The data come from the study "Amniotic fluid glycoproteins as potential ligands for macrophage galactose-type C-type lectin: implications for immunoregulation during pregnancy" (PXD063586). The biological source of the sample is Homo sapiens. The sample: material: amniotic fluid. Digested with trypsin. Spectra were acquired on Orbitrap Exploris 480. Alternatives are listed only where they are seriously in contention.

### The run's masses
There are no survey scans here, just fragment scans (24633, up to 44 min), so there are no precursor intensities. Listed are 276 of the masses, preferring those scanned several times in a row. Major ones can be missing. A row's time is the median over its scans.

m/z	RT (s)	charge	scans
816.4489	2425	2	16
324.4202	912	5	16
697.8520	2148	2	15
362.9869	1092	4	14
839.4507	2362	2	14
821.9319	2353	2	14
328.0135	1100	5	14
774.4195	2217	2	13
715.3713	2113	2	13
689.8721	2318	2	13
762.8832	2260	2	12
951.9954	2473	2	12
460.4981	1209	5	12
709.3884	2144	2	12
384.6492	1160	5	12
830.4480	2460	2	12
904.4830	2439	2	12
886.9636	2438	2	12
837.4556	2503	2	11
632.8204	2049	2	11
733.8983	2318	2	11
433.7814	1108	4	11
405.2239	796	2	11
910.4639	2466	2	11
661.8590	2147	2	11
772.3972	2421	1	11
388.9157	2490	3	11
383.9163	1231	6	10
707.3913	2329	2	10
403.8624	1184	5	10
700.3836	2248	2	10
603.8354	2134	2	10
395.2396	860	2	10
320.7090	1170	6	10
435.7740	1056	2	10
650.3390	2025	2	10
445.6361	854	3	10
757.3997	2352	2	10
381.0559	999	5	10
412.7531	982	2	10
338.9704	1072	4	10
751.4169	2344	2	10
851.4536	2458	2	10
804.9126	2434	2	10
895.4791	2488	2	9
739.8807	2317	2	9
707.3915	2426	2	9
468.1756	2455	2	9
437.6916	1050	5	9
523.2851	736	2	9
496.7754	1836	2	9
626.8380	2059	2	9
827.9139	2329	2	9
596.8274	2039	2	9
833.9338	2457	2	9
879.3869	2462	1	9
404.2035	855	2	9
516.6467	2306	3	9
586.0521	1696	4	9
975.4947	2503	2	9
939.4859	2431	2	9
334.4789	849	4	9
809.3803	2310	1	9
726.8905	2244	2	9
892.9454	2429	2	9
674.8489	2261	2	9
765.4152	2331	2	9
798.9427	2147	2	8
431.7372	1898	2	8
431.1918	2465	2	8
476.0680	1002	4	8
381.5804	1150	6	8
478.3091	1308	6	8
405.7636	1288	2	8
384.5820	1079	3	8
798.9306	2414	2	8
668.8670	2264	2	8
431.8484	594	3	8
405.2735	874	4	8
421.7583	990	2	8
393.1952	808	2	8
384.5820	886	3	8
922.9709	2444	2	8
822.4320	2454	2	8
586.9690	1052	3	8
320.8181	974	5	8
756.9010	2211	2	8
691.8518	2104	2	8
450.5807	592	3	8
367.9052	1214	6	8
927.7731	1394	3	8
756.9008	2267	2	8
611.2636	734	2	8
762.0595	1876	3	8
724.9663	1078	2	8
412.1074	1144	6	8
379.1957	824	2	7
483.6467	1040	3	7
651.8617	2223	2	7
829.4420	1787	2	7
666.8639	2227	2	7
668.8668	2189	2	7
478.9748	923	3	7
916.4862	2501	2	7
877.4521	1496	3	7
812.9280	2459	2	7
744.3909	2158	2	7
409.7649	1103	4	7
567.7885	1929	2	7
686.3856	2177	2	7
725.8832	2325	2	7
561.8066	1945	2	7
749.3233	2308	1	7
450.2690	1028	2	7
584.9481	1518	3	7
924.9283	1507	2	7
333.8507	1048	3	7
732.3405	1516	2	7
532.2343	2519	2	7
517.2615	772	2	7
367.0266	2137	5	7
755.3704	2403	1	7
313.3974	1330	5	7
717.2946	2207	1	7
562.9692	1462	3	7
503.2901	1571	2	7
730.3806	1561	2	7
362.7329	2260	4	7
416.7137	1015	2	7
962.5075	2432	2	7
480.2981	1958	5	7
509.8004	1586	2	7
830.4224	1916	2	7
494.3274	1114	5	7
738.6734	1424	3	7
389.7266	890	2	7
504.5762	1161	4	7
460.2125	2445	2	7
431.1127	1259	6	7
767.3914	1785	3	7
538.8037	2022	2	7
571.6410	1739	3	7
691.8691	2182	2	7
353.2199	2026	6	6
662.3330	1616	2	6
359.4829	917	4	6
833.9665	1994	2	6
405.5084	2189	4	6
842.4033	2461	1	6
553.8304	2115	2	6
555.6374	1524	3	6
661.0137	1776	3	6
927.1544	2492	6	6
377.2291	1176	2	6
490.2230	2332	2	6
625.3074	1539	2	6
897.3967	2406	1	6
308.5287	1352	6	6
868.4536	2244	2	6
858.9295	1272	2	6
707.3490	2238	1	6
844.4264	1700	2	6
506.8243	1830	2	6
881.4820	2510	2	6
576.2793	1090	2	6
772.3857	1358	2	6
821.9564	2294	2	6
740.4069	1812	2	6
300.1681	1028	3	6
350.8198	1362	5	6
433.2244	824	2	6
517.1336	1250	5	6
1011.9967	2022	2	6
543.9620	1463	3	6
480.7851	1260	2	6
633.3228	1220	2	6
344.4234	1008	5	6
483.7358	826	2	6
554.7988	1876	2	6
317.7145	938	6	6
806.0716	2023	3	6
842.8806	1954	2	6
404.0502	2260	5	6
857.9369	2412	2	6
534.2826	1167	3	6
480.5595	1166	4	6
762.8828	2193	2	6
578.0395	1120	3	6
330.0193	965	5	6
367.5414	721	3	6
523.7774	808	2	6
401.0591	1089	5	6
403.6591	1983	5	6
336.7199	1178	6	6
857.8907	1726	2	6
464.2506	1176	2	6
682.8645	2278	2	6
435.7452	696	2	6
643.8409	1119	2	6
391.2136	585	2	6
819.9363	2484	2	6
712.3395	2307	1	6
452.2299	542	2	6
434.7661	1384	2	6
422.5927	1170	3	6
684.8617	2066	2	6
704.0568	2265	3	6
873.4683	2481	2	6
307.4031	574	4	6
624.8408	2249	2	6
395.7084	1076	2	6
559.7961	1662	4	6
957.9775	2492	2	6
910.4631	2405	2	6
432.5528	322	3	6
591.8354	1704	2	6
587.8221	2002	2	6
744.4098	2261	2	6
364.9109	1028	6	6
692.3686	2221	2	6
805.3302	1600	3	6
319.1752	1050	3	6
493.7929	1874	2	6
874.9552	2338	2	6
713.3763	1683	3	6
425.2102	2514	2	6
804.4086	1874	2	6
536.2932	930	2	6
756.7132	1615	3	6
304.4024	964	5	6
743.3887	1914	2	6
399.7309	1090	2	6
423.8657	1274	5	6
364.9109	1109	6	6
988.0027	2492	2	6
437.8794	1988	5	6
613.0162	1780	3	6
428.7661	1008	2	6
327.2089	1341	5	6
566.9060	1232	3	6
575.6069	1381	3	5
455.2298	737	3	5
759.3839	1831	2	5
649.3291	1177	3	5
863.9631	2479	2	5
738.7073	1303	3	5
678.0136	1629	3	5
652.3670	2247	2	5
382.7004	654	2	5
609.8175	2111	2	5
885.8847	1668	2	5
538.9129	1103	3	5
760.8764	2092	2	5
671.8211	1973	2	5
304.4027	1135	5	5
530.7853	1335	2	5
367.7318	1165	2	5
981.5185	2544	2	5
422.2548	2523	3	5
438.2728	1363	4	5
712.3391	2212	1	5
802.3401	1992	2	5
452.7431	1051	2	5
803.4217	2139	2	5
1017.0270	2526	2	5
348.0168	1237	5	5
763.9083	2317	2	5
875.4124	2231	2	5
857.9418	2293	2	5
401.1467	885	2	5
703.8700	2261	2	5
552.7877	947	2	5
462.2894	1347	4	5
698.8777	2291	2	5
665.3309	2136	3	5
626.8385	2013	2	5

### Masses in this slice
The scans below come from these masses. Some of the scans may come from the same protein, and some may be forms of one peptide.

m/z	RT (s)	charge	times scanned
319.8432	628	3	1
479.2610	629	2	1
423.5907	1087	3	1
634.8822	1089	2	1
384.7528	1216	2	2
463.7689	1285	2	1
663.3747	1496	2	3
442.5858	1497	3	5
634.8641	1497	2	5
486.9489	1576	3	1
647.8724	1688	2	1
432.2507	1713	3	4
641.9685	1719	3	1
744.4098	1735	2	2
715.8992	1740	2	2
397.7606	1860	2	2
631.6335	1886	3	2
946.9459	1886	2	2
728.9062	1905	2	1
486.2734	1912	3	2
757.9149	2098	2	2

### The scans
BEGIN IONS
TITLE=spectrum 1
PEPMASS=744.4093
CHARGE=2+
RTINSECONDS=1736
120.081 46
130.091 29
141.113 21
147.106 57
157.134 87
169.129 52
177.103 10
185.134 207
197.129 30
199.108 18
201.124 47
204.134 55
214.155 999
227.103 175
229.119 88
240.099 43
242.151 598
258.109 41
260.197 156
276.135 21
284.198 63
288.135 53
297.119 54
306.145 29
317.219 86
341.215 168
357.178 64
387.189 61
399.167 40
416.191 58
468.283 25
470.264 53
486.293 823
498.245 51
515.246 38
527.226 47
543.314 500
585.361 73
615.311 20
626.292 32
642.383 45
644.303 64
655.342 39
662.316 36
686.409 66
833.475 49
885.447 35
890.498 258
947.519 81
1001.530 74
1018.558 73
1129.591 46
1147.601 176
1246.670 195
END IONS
Annotated peaks: 120.08 (F immonium), 197.13 (int(VP)), 199.11 (int(PE-CO)), 201.12 (int(TV)), 214.16 (a2), 227.10 (int(PE)), 229.12 (int(VE)), 240.10 (int(EQ-H2O)), 242.15 (b2), 258.11 (int(EQ)), 260.20 (y2), 288.14 (int(GFT-H2O)), 306.15 (int(GFT)), 341.22 (b3), 357.18 (int(VEQ)), 468.28 (y4-H2O), 470.26 (b4), 486.29 (y4), 585.36 (y5), 655.34 (b6), 686.41 (y6), 833.48 (y7), 885.45 (b8-H2O), 890.50 (y8), 1001.53 (y9-NH3), 1018.56 (y9), 1129.59 (y10-H2O), 1147.60 (y10), 1246.67 (y11)
Sequences that fit: {"[+57.0215]-ALVEQGFTVPEIK": "moderate, 70%"}

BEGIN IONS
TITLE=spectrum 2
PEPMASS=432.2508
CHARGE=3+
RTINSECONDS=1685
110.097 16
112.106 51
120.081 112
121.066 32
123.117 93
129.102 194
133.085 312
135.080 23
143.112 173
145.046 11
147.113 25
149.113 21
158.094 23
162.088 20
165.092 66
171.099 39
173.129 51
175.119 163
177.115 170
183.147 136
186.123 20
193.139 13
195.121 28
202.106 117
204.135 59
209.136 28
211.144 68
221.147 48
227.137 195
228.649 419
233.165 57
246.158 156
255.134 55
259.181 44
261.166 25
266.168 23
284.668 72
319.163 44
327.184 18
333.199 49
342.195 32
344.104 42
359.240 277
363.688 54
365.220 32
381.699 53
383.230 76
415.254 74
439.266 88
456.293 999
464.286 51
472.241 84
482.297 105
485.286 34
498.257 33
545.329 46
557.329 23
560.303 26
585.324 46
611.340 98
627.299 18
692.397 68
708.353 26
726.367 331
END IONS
Annotated peaks: 158.09 (y1-NH3), 175.12 (y1), 183.15 (int(IP-CO)), 211.14 (int(IP)), 227.14 (a2), 228.65 (y4++), 246.16 (y2), 255.13 (b2), 359.24 (y3), 363.69 (b6++), 365.22 (b3-H2O), 383.23 (b3), 439.27 (y4-NH3), 456.29 (y4), 464.29 (b4-H2O), 472.24 (int(KVED)), 482.30 (b4), 611.34 (b5), 708.35 (b6-H2O), 726.37 (b6)
Sequences that fit: {"[+26.0157]-DLKVEDIPLAR": "moderate, 80%"}

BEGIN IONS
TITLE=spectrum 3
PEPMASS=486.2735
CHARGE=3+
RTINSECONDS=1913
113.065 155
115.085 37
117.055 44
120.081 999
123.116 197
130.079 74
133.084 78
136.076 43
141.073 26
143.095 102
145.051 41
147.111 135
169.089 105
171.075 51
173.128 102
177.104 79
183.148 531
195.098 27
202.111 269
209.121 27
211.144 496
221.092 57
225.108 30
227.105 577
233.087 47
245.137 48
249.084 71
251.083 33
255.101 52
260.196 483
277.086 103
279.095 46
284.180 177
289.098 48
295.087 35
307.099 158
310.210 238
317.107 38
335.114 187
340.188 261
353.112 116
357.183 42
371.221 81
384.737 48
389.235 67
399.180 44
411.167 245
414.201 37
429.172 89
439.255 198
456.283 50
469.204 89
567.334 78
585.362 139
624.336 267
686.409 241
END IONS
Annotated peaks: 120.08 (F immonium), 147.11 (y1), 183.15 (a2), 211.14 (b2), 260.20 (y2), 284.18 (y5-H2O++), 310.21 (b3), 340.19 (int(PEI)), 389.24 (y3), 439.26 (b4), 585.36 (y5), 624.34 (b6), 686.41 (y6)
Sequences that fit: {"[+26.0157]-ALVEQGFTVPEIK": "high, 90%"}

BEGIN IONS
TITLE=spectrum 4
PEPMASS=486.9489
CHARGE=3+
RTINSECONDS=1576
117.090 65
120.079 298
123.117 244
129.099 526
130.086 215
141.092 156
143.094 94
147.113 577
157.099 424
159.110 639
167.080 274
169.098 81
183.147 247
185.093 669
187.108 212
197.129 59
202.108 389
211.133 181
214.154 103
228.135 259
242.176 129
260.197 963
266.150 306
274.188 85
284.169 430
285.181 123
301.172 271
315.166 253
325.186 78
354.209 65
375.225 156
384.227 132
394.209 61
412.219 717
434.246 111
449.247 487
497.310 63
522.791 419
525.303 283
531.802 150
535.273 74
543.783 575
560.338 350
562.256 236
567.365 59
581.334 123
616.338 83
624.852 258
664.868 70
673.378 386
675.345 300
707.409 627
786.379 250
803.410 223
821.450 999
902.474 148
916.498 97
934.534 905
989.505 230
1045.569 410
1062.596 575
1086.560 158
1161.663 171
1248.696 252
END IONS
Annotated peaks: 120.08 (F immonium), 130.09 (y1-NH3), 147.11 (y1), 167.08 (int(PS-H2O)), 169.10 (int(SV-H2O)), 183.15 (a2), 185.09 (int(PS)), 187.11 (int(SV)), 228.14 (int(VQ)), 260.20 (y2), 315.17 (int(SVQ)), 354.21 (y5++), 375.23 (y3), 412.22 (int(PSVQ)), 497.31 (a5), 522.79 (y8-H2O++), 525.30 (b5), 531.80 (y8++), 560.34 (y4), 581.33 (y9++), 616.34 (y10-NH3++), 624.85 (y10++), 664.87 (y11-NH3++), 673.38 (y11++), 707.41 (y5), 821.45 (y6), 934.53 (y7), 1045.57 (y8-NH3), 1062.60 (y8), 1161.66 (y9), 1248.70 (y10)
Sequences that fit: {"IPSVQINFK[+57.0215]DLK": "moderate, 75%"}

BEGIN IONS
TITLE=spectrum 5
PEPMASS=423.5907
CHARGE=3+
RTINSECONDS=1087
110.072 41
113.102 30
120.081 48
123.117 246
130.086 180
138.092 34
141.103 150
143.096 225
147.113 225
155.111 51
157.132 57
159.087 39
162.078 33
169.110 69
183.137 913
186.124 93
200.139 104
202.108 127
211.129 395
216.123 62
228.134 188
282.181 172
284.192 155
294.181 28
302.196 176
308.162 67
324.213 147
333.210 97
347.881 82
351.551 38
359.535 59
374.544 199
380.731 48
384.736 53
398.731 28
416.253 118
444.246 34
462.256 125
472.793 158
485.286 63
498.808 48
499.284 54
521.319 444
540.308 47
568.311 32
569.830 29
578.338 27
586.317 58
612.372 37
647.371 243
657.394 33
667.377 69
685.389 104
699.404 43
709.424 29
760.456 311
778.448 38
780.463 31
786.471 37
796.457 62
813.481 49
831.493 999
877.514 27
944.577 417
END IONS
Annotated peaks: 130.09 (y1-NH3), 147.11 (y1), 200.14 (a2), 228.13 (b2), 282.18 (int(PLA)), 308.16 (b3-NH3), 333.21 (y3), 347.88 (y9+++), 380.73 (y6++), 416.25 (y7++), 444.25 (y4-H2O), 462.26 (y4), 472.79 (y8++), 499.28 (int(ALK[+57.0215]E)), 521.32 (y9++), 569.83 (y10-NH3++), 578.34 (y10++), 647.37 (y5), 709.42 (int(PLALK[+57.0215]E)), 760.46 (y6), 813.48 (y7-H2O), 831.49 (y7), 944.58 (y8)
Sequences that fit: {"INPLALK[+57.0215]ESVK": "high, 90%"}

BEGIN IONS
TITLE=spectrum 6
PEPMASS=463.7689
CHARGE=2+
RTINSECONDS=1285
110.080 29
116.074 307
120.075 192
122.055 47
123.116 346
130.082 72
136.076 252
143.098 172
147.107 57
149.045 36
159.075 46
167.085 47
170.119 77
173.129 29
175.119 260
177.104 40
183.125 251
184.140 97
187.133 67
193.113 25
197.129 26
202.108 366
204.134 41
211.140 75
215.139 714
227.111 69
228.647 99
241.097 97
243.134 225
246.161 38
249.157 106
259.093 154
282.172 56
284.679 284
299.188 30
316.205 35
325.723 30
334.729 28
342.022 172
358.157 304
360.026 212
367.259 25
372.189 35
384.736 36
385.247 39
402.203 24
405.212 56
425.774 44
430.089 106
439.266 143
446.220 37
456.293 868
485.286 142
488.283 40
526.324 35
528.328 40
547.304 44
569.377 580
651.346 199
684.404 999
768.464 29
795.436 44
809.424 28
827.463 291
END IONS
Annotated peaks: 175.12 (y1), 215.14 (a2), 243.13 (b2), 259.09 (int(E[+14.0157]D)), 439.27 (y4-NH3), 456.29 (y4), 569.38 (y5), 684.40 (y6), 827.46 (y7)
Sequences that fit: {"VE[+14.0157]DIPLAR": "high, 90%"}

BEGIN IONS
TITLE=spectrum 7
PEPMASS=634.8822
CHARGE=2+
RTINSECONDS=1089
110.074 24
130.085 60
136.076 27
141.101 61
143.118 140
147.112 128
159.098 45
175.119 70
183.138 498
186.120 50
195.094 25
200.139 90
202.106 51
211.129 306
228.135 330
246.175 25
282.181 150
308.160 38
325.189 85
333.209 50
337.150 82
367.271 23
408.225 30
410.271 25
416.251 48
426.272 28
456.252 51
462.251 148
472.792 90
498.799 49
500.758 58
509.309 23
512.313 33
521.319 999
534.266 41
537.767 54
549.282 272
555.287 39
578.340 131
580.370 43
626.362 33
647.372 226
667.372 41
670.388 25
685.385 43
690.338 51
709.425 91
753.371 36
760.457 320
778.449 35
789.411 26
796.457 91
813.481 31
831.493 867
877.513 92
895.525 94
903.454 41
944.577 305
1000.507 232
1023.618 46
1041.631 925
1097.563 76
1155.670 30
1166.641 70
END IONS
Same neutral mass as scan 5, at another charge and at about the same time. Shared peaks include scan 5's y5, y6, y7, y7++, y8, y8++, y9++ and y10++.
Annotated peaks: 130.09 (y1-NH3), 147.11 (y1), 200.14 (a2), 228.14 (b2), 282.18 (int(PLA)), 308.16 (b3-NH3), 325.19 (b3), 333.21 (y3), 416.25 (y7++), 472.79 (y8++), 509.31 (b5), 512.31 (y9-H2O++), 521.32 (y9++), 578.34 (y10++), 647.37 (y5), 709.43 (int(PLALK[+57.0215]E)), 760.46 (y6), 813.48 (y7-H2O), 831.49 (y7), 944.58 (y8), 1023.62 (y9-H2O), 1041.63 (y9), 1155.67 (y10)
Sequences that fit: {"INPLALK[+57.0215]ESVK": "moderate, 75%"}

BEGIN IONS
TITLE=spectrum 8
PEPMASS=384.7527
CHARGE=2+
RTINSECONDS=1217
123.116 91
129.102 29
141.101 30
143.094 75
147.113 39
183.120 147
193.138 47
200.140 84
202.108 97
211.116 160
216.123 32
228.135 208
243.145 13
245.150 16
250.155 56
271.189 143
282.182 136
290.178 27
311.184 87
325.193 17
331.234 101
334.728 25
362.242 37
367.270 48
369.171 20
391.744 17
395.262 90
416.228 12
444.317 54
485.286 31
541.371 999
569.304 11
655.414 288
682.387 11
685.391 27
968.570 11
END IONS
Against scan 5, the neutral mass is about 500.26 Da lighter. Recurring here: that scan's b2 and y1. Shifted by that mass, divided by the ion's charge: that scan's y7 to 331.23 (y3 here), y8 to 444.32 (y4 here), y9++ to 271.19 (y5++ here).
Annotated peaks: 129.10 (y1-H2O), 147.11 (y1), 200.14 (a2), 228.14 (b2), 271.19 (y5++), 282.18 (int(PLA)), 331.23 (y3), 444.32 (y4), 541.37 (y5), 655.41 (y6)
Sequences that fit: {"INPLALK": "very high, 99%"}

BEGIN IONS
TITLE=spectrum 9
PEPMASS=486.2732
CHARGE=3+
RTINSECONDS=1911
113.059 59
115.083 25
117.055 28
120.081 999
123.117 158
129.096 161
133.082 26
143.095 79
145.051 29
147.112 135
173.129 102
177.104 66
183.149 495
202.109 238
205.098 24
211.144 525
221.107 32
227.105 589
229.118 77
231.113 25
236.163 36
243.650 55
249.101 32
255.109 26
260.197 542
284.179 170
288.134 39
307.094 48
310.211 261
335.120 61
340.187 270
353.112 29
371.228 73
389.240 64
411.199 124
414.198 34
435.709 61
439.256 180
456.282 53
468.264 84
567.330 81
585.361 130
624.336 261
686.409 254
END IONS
Same precursor as scan 3 and at about the same time. The peaks in common include scan 3's b3, b4, b6, y1, y2, y3, y5 and y6.
Annotated peaks: 120.08 (F immonium), 147.11 (y1), 177.10 (int(GF-CO)), 183.15 (a2), 205.10 (int(GF)), 211.14 (b2), 227.11 (int(PE)), 229.12 (int(VE)), 243.65 (y4++), 260.20 (y2), 284.18 (y5-H2O++), 310.21 (b3), 340.19 (int(PEI)), 371.23 (y3-H2O), 389.24 (y3), 414.20 (int(VEQG)), 439.26 (b4), 585.36 (y5), 624.34 (b6), 686.41 (y6)
Sequences that fit: {"[+26.0157]-ALVEQGFTVPEIK": "high, 90%"}

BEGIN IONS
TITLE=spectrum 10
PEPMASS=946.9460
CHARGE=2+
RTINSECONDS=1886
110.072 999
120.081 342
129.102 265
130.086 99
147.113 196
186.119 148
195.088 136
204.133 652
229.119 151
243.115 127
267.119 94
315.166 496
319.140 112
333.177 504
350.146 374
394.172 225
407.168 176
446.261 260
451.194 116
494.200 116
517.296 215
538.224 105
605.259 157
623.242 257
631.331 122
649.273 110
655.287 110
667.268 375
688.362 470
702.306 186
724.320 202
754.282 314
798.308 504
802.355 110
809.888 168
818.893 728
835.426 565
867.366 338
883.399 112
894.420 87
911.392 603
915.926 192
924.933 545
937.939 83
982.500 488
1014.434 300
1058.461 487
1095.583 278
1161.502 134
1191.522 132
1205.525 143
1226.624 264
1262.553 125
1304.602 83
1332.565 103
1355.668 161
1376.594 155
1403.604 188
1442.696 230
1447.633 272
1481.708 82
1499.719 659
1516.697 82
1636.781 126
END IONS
Annotated peaks: 110.07 (H immonium), 120.08 (F immonium), 129.10 (y1-H2O), 130.09 (y1-NH3), 147.11 (y1), 195.09 (int(HG)), 204.13 (y2), 229.12 (a2), 315.17 (y3-H2O), 319.14 (int(FGN)), 333.18 (y3), 394.17 (b3), 446.26 (y4), 451.19 (b4), 517.30 (y5), 538.22 (b5), 667.27 (b6), 688.36 (y7), 724.32 (b13++), 798.31 (b7), 809.89 (y15-H2O++), 818.89 (y15++), 835.43 (y8), 883.40 (a8), 911.39 (b8), 937.94 (p-H2O++), 982.50 (y9), 1058.46 (b9), 1095.58 (y10), 1205.53 (b10), 1226.62 (y11), 1262.55 (b11), 1355.67 (y12), 1376.59 (b12), 1442.70 (y13), 1447.63 (b13), 1481.71 (y14-H2O), 1499.72 (y14), 1636.78 (y15)
Sequences that fit: {"[+26.0157]-TEHGSEMLFFGNAIEGK": "moderate, 80%"}

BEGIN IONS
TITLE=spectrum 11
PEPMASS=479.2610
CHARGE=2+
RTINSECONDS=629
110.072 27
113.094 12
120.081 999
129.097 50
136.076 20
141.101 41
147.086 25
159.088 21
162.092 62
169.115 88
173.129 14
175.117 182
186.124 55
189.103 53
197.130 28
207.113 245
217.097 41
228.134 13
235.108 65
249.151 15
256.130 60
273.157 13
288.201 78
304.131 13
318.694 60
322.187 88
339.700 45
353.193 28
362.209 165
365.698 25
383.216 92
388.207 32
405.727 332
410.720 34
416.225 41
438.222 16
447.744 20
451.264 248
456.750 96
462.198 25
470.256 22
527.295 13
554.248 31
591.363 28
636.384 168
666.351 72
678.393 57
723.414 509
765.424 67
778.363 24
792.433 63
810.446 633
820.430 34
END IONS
Annotated peaks: 120.08 (F immonium), 136.08 (Y immonium), 175.12 (y1), 207.11 (a2), 217.10 (b2-H2O), 235.11 (b2), 273.16 (int(SK[+57.0215])), 288.20 (y2), 304.13 (b3-H2O), 318.69 (y4++), 362.21 (y5++), 405.73 (y6++), 451.26 (y3), 470.26 (p-H2O++), 636.38 (y4), 723.41 (y5), 792.43 (y6-H2O), 810.45 (y6)
Sequences that fit: {"FSSK[+57.0215]YLR": "high, 90%"}

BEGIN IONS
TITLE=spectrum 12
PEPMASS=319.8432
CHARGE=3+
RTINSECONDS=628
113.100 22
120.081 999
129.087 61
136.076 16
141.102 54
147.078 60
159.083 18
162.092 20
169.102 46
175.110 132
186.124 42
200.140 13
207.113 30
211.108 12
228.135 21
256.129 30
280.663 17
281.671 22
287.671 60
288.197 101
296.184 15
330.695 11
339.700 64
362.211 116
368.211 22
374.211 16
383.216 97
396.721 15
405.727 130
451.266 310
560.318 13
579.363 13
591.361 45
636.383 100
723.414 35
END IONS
The same neutral mass as scan 11, in a different charge state and at about the same time. Shared peaks include that scan's y3, y4, y5, y5++ and y6++.
Annotated peaks: 120.08 (F immonium), 136.08 (Y immonium), 207.11 (a2), 362.21 (y5++), 396.72 (y6-H2O++), 405.73 (y6++), 451.27 (y3), 636.38 (y4), 723.41 (y5)
Sequences that fit: {"FSSK[+57.0215]YLR": "moderate, 75%"}

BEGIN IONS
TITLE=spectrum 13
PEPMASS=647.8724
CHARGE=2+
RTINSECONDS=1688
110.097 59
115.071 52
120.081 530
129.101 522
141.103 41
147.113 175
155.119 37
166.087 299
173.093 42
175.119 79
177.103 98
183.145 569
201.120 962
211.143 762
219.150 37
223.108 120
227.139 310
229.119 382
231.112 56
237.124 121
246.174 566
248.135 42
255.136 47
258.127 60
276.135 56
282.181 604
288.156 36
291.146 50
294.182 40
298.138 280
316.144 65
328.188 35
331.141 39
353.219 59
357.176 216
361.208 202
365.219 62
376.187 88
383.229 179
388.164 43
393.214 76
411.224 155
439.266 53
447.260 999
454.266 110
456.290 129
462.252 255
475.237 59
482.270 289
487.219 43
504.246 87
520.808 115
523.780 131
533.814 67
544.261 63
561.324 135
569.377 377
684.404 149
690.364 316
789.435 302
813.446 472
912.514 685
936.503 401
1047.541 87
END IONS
Annotated peaks: -
Sequences that fit: no reliable match

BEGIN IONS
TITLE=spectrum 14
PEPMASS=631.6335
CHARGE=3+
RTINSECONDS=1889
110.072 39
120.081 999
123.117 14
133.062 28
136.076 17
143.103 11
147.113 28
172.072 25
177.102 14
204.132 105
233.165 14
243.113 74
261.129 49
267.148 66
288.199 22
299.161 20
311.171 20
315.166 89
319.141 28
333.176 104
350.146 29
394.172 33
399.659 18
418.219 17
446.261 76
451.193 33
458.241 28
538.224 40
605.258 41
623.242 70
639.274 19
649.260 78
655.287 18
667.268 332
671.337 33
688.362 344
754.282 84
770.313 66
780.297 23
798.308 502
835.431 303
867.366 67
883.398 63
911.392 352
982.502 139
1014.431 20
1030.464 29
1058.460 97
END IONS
Annotated peaks: 110.07 (H immonium), 120.08 (F immonium), 147.11 (y1), 172.07 (int(GN)), 204.13 (y2), 315.17 (y3-H2O), 319.14 (int(FGN)), 333.18 (y3), 394.17 (b3), 399.66 (b7++), 418.22 (y8++), 446.26 (y4), 451.19 (b4), 538.22 (b5), 639.27 (a6), 649.26 (b6-H2O), 667.27 (b6), 671.34 (y7-NH3), 688.36 (y7), 770.31 (a7), 780.30 (b7-H2O), 798.31 (b7), 835.43 (y8), 883.40 (a8), 911.39 (b8), 982.50 (y9), 1030.46 (a9), 1058.46 (b9)
Sequences that fit: {"[+26.0157]-TEHGSEMLFFGNAIEGK": "high, 85%"}

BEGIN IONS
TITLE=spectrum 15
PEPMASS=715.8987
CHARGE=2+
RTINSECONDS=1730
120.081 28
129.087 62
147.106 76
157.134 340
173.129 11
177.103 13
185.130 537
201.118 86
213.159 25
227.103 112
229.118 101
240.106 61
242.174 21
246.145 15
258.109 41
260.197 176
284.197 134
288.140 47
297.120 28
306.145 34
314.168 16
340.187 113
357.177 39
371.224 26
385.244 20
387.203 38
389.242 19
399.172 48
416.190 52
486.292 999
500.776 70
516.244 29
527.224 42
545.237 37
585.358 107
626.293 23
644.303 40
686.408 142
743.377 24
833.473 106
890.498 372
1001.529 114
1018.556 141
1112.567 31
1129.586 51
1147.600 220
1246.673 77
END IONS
Against scan 9, this peptide measures about 26.01 Da lighter. Recurring here: scan 9's y2, y3, y5 and y6. Shifted by that mass: that scan's b2 to 185.13, b3 to 284.20.
Annotated peaks: 120.08 (F immonium), 157.13 (a2), 185.13 (b2), 213.16 (int(LV)), 227.10 (int(PE)), 229.12 (int(VE)), 258.11 (int(EQ)), 260.20 (y2), 284.20 (b3), 306.15 (int(GFT)), 340.19 (int(PEI)), 357.18 (int(VEQ)), 389.24 (y3), 486.29 (y4), 500.78 (y9-H2O++), 585.36 (y5), 686.41 (y6), 833.47 (y7), 890.50 (y8), 1001.53 (y9-NH3), 1018.56 (y9), 1129.59 (y10-H2O), 1147.60 (y10), 1246.67 (y11)
Sequences that fit: {"ALVEQGFTVPEIK": "very high, 99%"}

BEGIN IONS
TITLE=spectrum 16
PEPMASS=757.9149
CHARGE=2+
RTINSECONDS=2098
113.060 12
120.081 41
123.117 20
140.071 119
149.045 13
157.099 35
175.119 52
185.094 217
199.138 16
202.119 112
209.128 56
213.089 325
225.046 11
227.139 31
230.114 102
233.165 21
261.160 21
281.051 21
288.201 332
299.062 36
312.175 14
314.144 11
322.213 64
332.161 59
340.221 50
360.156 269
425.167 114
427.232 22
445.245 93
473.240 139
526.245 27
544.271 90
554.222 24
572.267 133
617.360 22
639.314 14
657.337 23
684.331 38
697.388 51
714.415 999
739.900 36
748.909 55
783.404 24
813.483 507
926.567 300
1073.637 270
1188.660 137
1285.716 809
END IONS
Annotated peaks: 120.08 (F immonium), 175.12 (y1), 202.12 (a2), 213.09 (b2-NH3), 230.11 (b2), 233.17 (int(FI-CO)), 261.16 (int(FI)), 288.20 (y2), 360.16 (int(PDF)), 425.17 (b4-NH3), 473.24 (int(PDFI)), 617.36 (y5), 684.33 (b6-H2O), 697.39 (y6-NH3), 714.42 (y6), 748.91 (p-H2O++), 783.40 (b7-H2O), 813.48 (y7), 926.57 (y8), 1073.64 (y9), 1188.66 (y10), 1285.72 (y11)
Sequences that fit: {"QTPDFIVPLTDLR": "very high, 99%"}

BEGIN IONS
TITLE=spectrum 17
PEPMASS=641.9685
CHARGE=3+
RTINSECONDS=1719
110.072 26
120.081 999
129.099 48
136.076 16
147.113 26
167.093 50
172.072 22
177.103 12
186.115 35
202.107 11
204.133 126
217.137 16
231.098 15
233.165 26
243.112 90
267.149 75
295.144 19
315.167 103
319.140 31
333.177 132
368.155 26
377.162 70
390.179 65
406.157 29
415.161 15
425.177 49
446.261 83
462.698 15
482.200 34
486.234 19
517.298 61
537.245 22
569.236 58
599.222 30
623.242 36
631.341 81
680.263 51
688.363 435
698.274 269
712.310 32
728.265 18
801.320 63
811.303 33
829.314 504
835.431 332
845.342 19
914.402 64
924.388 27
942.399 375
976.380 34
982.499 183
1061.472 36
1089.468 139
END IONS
Relative to scan 14, the neutral mass is about 31.00 Da heavier. Shared peaks include scan 14's y1, y2, y3, y4, y7, y8 and y9. Shifted by that mass: that scan's b3 to 425.18, b4 to 482.20, b5 to 569.24, b6 to 698.27, b7 to 829.31.
Annotated peaks: 110.07 (H immonium), 120.08 (F immonium), 147.11 (y1), 167.09 (y3++), 172.07 (int(GN)), 204.13 (y2), 231.10 (b2), 267.15 (int(FF-CO)), 295.14 (int(FF)), 315.17 (y3-H2O), 319.14 (int(FGN)), 333.18 (y3), 390.18 (int(FGNA)), 406.16 (b7-H2O++), 415.16 (b7++), 425.18 (b3), 446.26 (y4), 462.70 (b8-H2O++), 482.20 (b4), 517.30 (y5), 569.24 (b5), 631.34 (y6), 680.26 (b6-H2O), 688.36 (y7), 698.27 (b6), 801.32 (a7), 811.30 (b7-H2O), 829.31 (b7), 835.43 (y8), 914.40 (a8), 924.39 (b8-H2O), 942.40 (b8), 982.50 (y9), 1061.47 (a9), 1089.47 (b9)
Sequences that fit: {"TEH[+57.0215]GSEMLFFGNAIEGK": "moderate, 65%", "[+57.0215]-TEHGSEMLFFGNAIEGK": "very low, 5%"}
The site of the modification is ambiguous.

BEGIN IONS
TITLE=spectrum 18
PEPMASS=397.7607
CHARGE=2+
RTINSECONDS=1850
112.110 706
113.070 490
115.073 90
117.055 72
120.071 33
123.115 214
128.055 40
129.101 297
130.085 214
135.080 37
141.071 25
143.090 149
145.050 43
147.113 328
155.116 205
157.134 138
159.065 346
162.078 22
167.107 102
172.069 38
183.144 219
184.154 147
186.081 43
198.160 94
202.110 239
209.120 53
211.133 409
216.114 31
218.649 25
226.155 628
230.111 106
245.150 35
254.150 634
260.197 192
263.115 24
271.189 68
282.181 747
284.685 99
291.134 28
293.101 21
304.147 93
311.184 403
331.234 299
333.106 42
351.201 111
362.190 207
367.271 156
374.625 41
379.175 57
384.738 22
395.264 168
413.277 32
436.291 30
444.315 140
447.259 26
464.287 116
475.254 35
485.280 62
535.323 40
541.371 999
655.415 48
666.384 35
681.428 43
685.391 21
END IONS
Against scan 8, this peptide measures about 26.02 Da heavier. Recurring here: scan 8's y1, y3, y4, y5, y5++ and y6. Shifted by that mass: that scan's b2 to 254.15.
Annotated peaks: 112.11 (a1), 129.10 (y1-H2O), 130.09 (y1-NH3), 147.11 (y1), 226.16 (a2), 254.15 (b2), 260.20 (y2), 271.19 (y5++), 282.18 (int(PLA)), 331.23 (y3), 351.20 (b3), 395.26 (int(PLAL)), 436.29 (a4), 444.32 (y4), 447.26 (b4-NH3), 464.29 (b4), 535.32 (b5), 541.37 (y5), 655.42 (y6)
Sequences that fit: {"[+26.0157]-INPLALK": "high, 85%"}

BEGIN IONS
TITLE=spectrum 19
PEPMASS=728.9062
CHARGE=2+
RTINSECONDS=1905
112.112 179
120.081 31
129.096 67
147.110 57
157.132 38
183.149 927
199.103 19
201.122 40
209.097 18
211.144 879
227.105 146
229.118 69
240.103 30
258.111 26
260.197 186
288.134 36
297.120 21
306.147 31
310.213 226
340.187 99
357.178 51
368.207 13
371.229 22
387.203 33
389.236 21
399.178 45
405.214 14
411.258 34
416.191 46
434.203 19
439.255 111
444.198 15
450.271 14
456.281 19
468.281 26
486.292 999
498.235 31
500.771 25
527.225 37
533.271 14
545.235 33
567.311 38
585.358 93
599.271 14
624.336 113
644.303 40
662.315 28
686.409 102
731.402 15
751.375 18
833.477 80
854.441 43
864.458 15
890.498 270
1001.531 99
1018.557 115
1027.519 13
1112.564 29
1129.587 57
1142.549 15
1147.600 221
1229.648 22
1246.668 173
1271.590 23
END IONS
The same neutral mass as scan 9, at another charge and at about the same time. The peaks in common include that scan's b3, b4, b6, y1, y2, y3, y5 and y6.
Annotated peaks: 120.08 (F immonium), 147.11 (y1), 183.15 (a2), 201.12 (int(TV)), 211.14 (b2), 227.11 (int(PE)), 229.12 (int(VE)), 260.20 (y2), 288.13 (int(GFT-H2O)), 306.15 (int(GFT)), 310.21 (b3), 340.19 (int(PEI)), 357.18 (int(VEQ)), 371.23 (y3-H2O), 389.24 (y3), 405.21 (int(GFTV)), 411.26 (a4), 434.20 (int(QGFT)), 439.26 (b4), 468.28 (y4-H2O), 486.29 (y4), 567.31 (b5), 585.36 (y5), 624.34 (b6), 686.41 (y6), 833.48 (y7), 854.44 (b8-H2O), 890.50 (y8), 1001.53 (y9-NH3), 1018.56 (y9), 1129.59 (y10-H2O), 1147.60 (y10), 1229.65 (y11-NH3), 1246.67 (y11)
Sequences that fit: {"[+26.0157]-ALVEQGFTVPEIK": "high, 85%"}

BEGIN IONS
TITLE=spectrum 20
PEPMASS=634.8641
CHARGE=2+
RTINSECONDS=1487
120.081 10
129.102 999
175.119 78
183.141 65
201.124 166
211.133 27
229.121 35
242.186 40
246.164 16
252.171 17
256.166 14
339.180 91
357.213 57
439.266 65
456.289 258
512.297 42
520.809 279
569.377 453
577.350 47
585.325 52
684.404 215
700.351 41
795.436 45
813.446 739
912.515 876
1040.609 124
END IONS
Relative to scan 6, this peptide measures about 342.19 Da heavier. Recurring here: scan 6's y1, y5 and y6. Shifted by that mass: scan 6's b2 to 585.33 (b5 here).
Annotated peaks: 175.12 (y1), 201.12 (a2), 229.12 (b2), 242.19 (int(LK)), 357.21 (b3), 439.27 (y4-NH3), 520.81 (y9++), 569.38 (y5), 577.35 (y10++), 585.33 (b5), 684.40 (y6), 700.35 (b6), 912.52 (y8), 1040.61 (y9)
Sequences that fit: {"DLKVEDIPLAR": "very high, 99%"}

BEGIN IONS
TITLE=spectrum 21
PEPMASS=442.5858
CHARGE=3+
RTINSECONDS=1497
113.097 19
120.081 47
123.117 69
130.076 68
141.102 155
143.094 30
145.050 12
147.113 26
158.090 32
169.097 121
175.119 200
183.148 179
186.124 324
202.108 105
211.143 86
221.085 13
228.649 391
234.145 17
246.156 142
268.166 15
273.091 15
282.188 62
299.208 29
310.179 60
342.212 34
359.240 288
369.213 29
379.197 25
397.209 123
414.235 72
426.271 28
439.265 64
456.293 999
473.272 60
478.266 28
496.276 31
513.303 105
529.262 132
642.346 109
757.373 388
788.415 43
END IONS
Annotated peaks: 158.09 (y1-NH3), 175.12 (y1), 183.15 (int(IP-CO)), 211.14 (int(IP)), 228.65 (y4++), 246.16 (y2), 342.21 (y3-NH3), 359.24 (y3), 397.21 (b3-NH3), 414.24 (b3), 439.27 (y4-NH3), 456.29 (y4), 496.28 (b4-NH3), 513.30 (b4), 642.35 (b5), 757.37 (b6)
Sequences that fit: {"[+57.0215]-DLKVEDIPLAR": "low, 45%", "DLK[+57.0215]VEDIPLAR": "very low, 25%"}
The site of the modification is ambiguous.

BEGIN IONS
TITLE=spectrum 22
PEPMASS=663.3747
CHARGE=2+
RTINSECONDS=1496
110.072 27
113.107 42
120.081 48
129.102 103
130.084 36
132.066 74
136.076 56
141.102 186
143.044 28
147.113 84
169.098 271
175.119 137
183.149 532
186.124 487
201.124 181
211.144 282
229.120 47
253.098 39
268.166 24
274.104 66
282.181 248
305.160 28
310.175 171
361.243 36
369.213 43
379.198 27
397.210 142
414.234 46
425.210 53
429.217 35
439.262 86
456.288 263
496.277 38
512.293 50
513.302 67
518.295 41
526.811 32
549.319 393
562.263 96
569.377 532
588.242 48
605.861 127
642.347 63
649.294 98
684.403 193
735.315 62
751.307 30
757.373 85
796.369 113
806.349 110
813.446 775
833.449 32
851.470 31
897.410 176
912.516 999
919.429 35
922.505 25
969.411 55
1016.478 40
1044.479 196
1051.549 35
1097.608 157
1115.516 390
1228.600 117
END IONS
Relative to scan 20, this peptide measures about 57.02 Da heavier. Shared peaks include scan 20's b2, y1, y5, y6 and y8. Moved by the same mass, divided by the ion's charge: that scan's b3 to 414.23, b5 to 642.35, b6 to 757.37, y9++ to 549.32, y10++ to 605.86.
Annotated peaks: 175.12 (y1), 183.15 (int(IP-CO)), 201.12 (a2), 211.14 (int(IP)), 229.12 (b2), 282.18 (int(PLA)), 397.21 (b3-NH3), 414.23 (b3), 439.26 (y4-NH3), 456.29 (y4), 496.28 (b4-NH3), 513.30 (b4), 549.32 (y9++), 569.38 (y5), 605.86 (y10++), 642.35 (b5), 684.40 (y6), 757.37 (b6), 813.45 (y7), 912.52 (y8)
Sequences that fit: {"DLK[+57.0215]VEDIPLAR": "moderate, 75%"}

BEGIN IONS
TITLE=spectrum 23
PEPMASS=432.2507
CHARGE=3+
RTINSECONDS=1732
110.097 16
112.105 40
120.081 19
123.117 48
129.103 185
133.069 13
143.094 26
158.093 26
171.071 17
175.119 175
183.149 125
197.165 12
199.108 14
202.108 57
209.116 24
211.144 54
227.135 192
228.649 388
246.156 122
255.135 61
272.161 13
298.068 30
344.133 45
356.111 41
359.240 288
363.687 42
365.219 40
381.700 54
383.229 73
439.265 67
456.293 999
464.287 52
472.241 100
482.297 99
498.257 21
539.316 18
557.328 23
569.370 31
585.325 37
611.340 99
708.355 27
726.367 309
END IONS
Compared with scan 20, the neutral mass is about 26.02 Da heavier. Recurring here: that scan's y1. Moved by the same mass: that scan's b2 to 255.14, b3 to 383.23, b5 to 611.34, b6 to 726.37.
Annotated peaks: 158.09 (y1-NH3), 175.12 (y1), 183.15 (int(IP-CO)), 211.14 (int(IP)), 228.65 (y4++), 246.16 (y2), 255.14 (b2), 359.24 (y3), 363.69 (b6++), 365.22 (b3-H2O), 383.23 (b3), 439.27 (y4-NH3), 456.29 (y4), 464.29 (b4-H2O), 472.24 (int(KVED)), 482.30 (b4), 611.34 (b5), 708.36 (b6-H2O), 726.37 (b6)
Sequences that fit: {"[+26.0157]-DLKVEDIPLAR": "high, 85%"}

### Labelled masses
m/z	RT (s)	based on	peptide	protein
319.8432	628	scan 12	FSSK[+57.0215]YLR (uncertain)	APOB, if the peptide is right
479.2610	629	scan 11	FSSK[+57.0215]YLR	APOB
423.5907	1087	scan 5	INPLALK[+57.0215]ESVK	APOB
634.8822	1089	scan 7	INPLALK[+57.0215]ESVK (uncertain)	APOB, if the peptide is right
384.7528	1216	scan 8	INPLALK	APOB
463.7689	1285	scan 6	VE[+14.0157]DIPLAR	APOB
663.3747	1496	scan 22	DLK[+57.0215]VEDIPLAR (uncertain)	APOB, if the peptide is right
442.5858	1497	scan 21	[+57.0215]-DLKVEDIPLAR (only a guess)	APOB, if the peptide is right
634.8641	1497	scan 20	DLKVEDIPLAR	APOB
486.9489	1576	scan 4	IPSVQINFK[+57.0215]DLK (uncertain)	APOB, if the peptide is right
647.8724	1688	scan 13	unknown	-
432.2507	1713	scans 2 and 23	[+26.0157]-DLKVEDIPLAR	APOB
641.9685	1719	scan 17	TEH[+57.0215]GSEMLFFGNAIEGK (uncertain)	APOB, if the peptide is right
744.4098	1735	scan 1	[+57.0215]-ALVEQGFTVPEIK (uncertain)	APOB, if the peptide is right
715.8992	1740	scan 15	ALVEQGFTVPEIK	APOB
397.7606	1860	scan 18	[+26.0157]-INPLALK	APOB
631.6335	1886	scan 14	[+26.0157]-TEHGSEMLFFGNAIEGK	APOB
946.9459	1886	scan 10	[+26.0157]-TEHGSEMLFFGNAIEGK (uncertain)	APOB, if the peptide is right
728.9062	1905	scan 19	[+26.0157]-ALVEQGFTVPEIK	APOB
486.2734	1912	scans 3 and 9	[+26.0157]-ALVEQGFTVPEIK	APOB
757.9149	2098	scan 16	QTPDFIVPLTDLR	APOB

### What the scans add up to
- Scans 3, 5, 6, 8, 9, 11, 14, 15, 16, 18, 19, 20 and 23: 8 peptides of Apolipoprotein B-100 (APOB, P04114). These scans cover residues 2579-2591, 2613-2625, 2695-2705 and 2819-2853 of its 4563 residues. Scans 1, 2, 4, 7, 10, 12, 17, 21 and 22 may belong here too.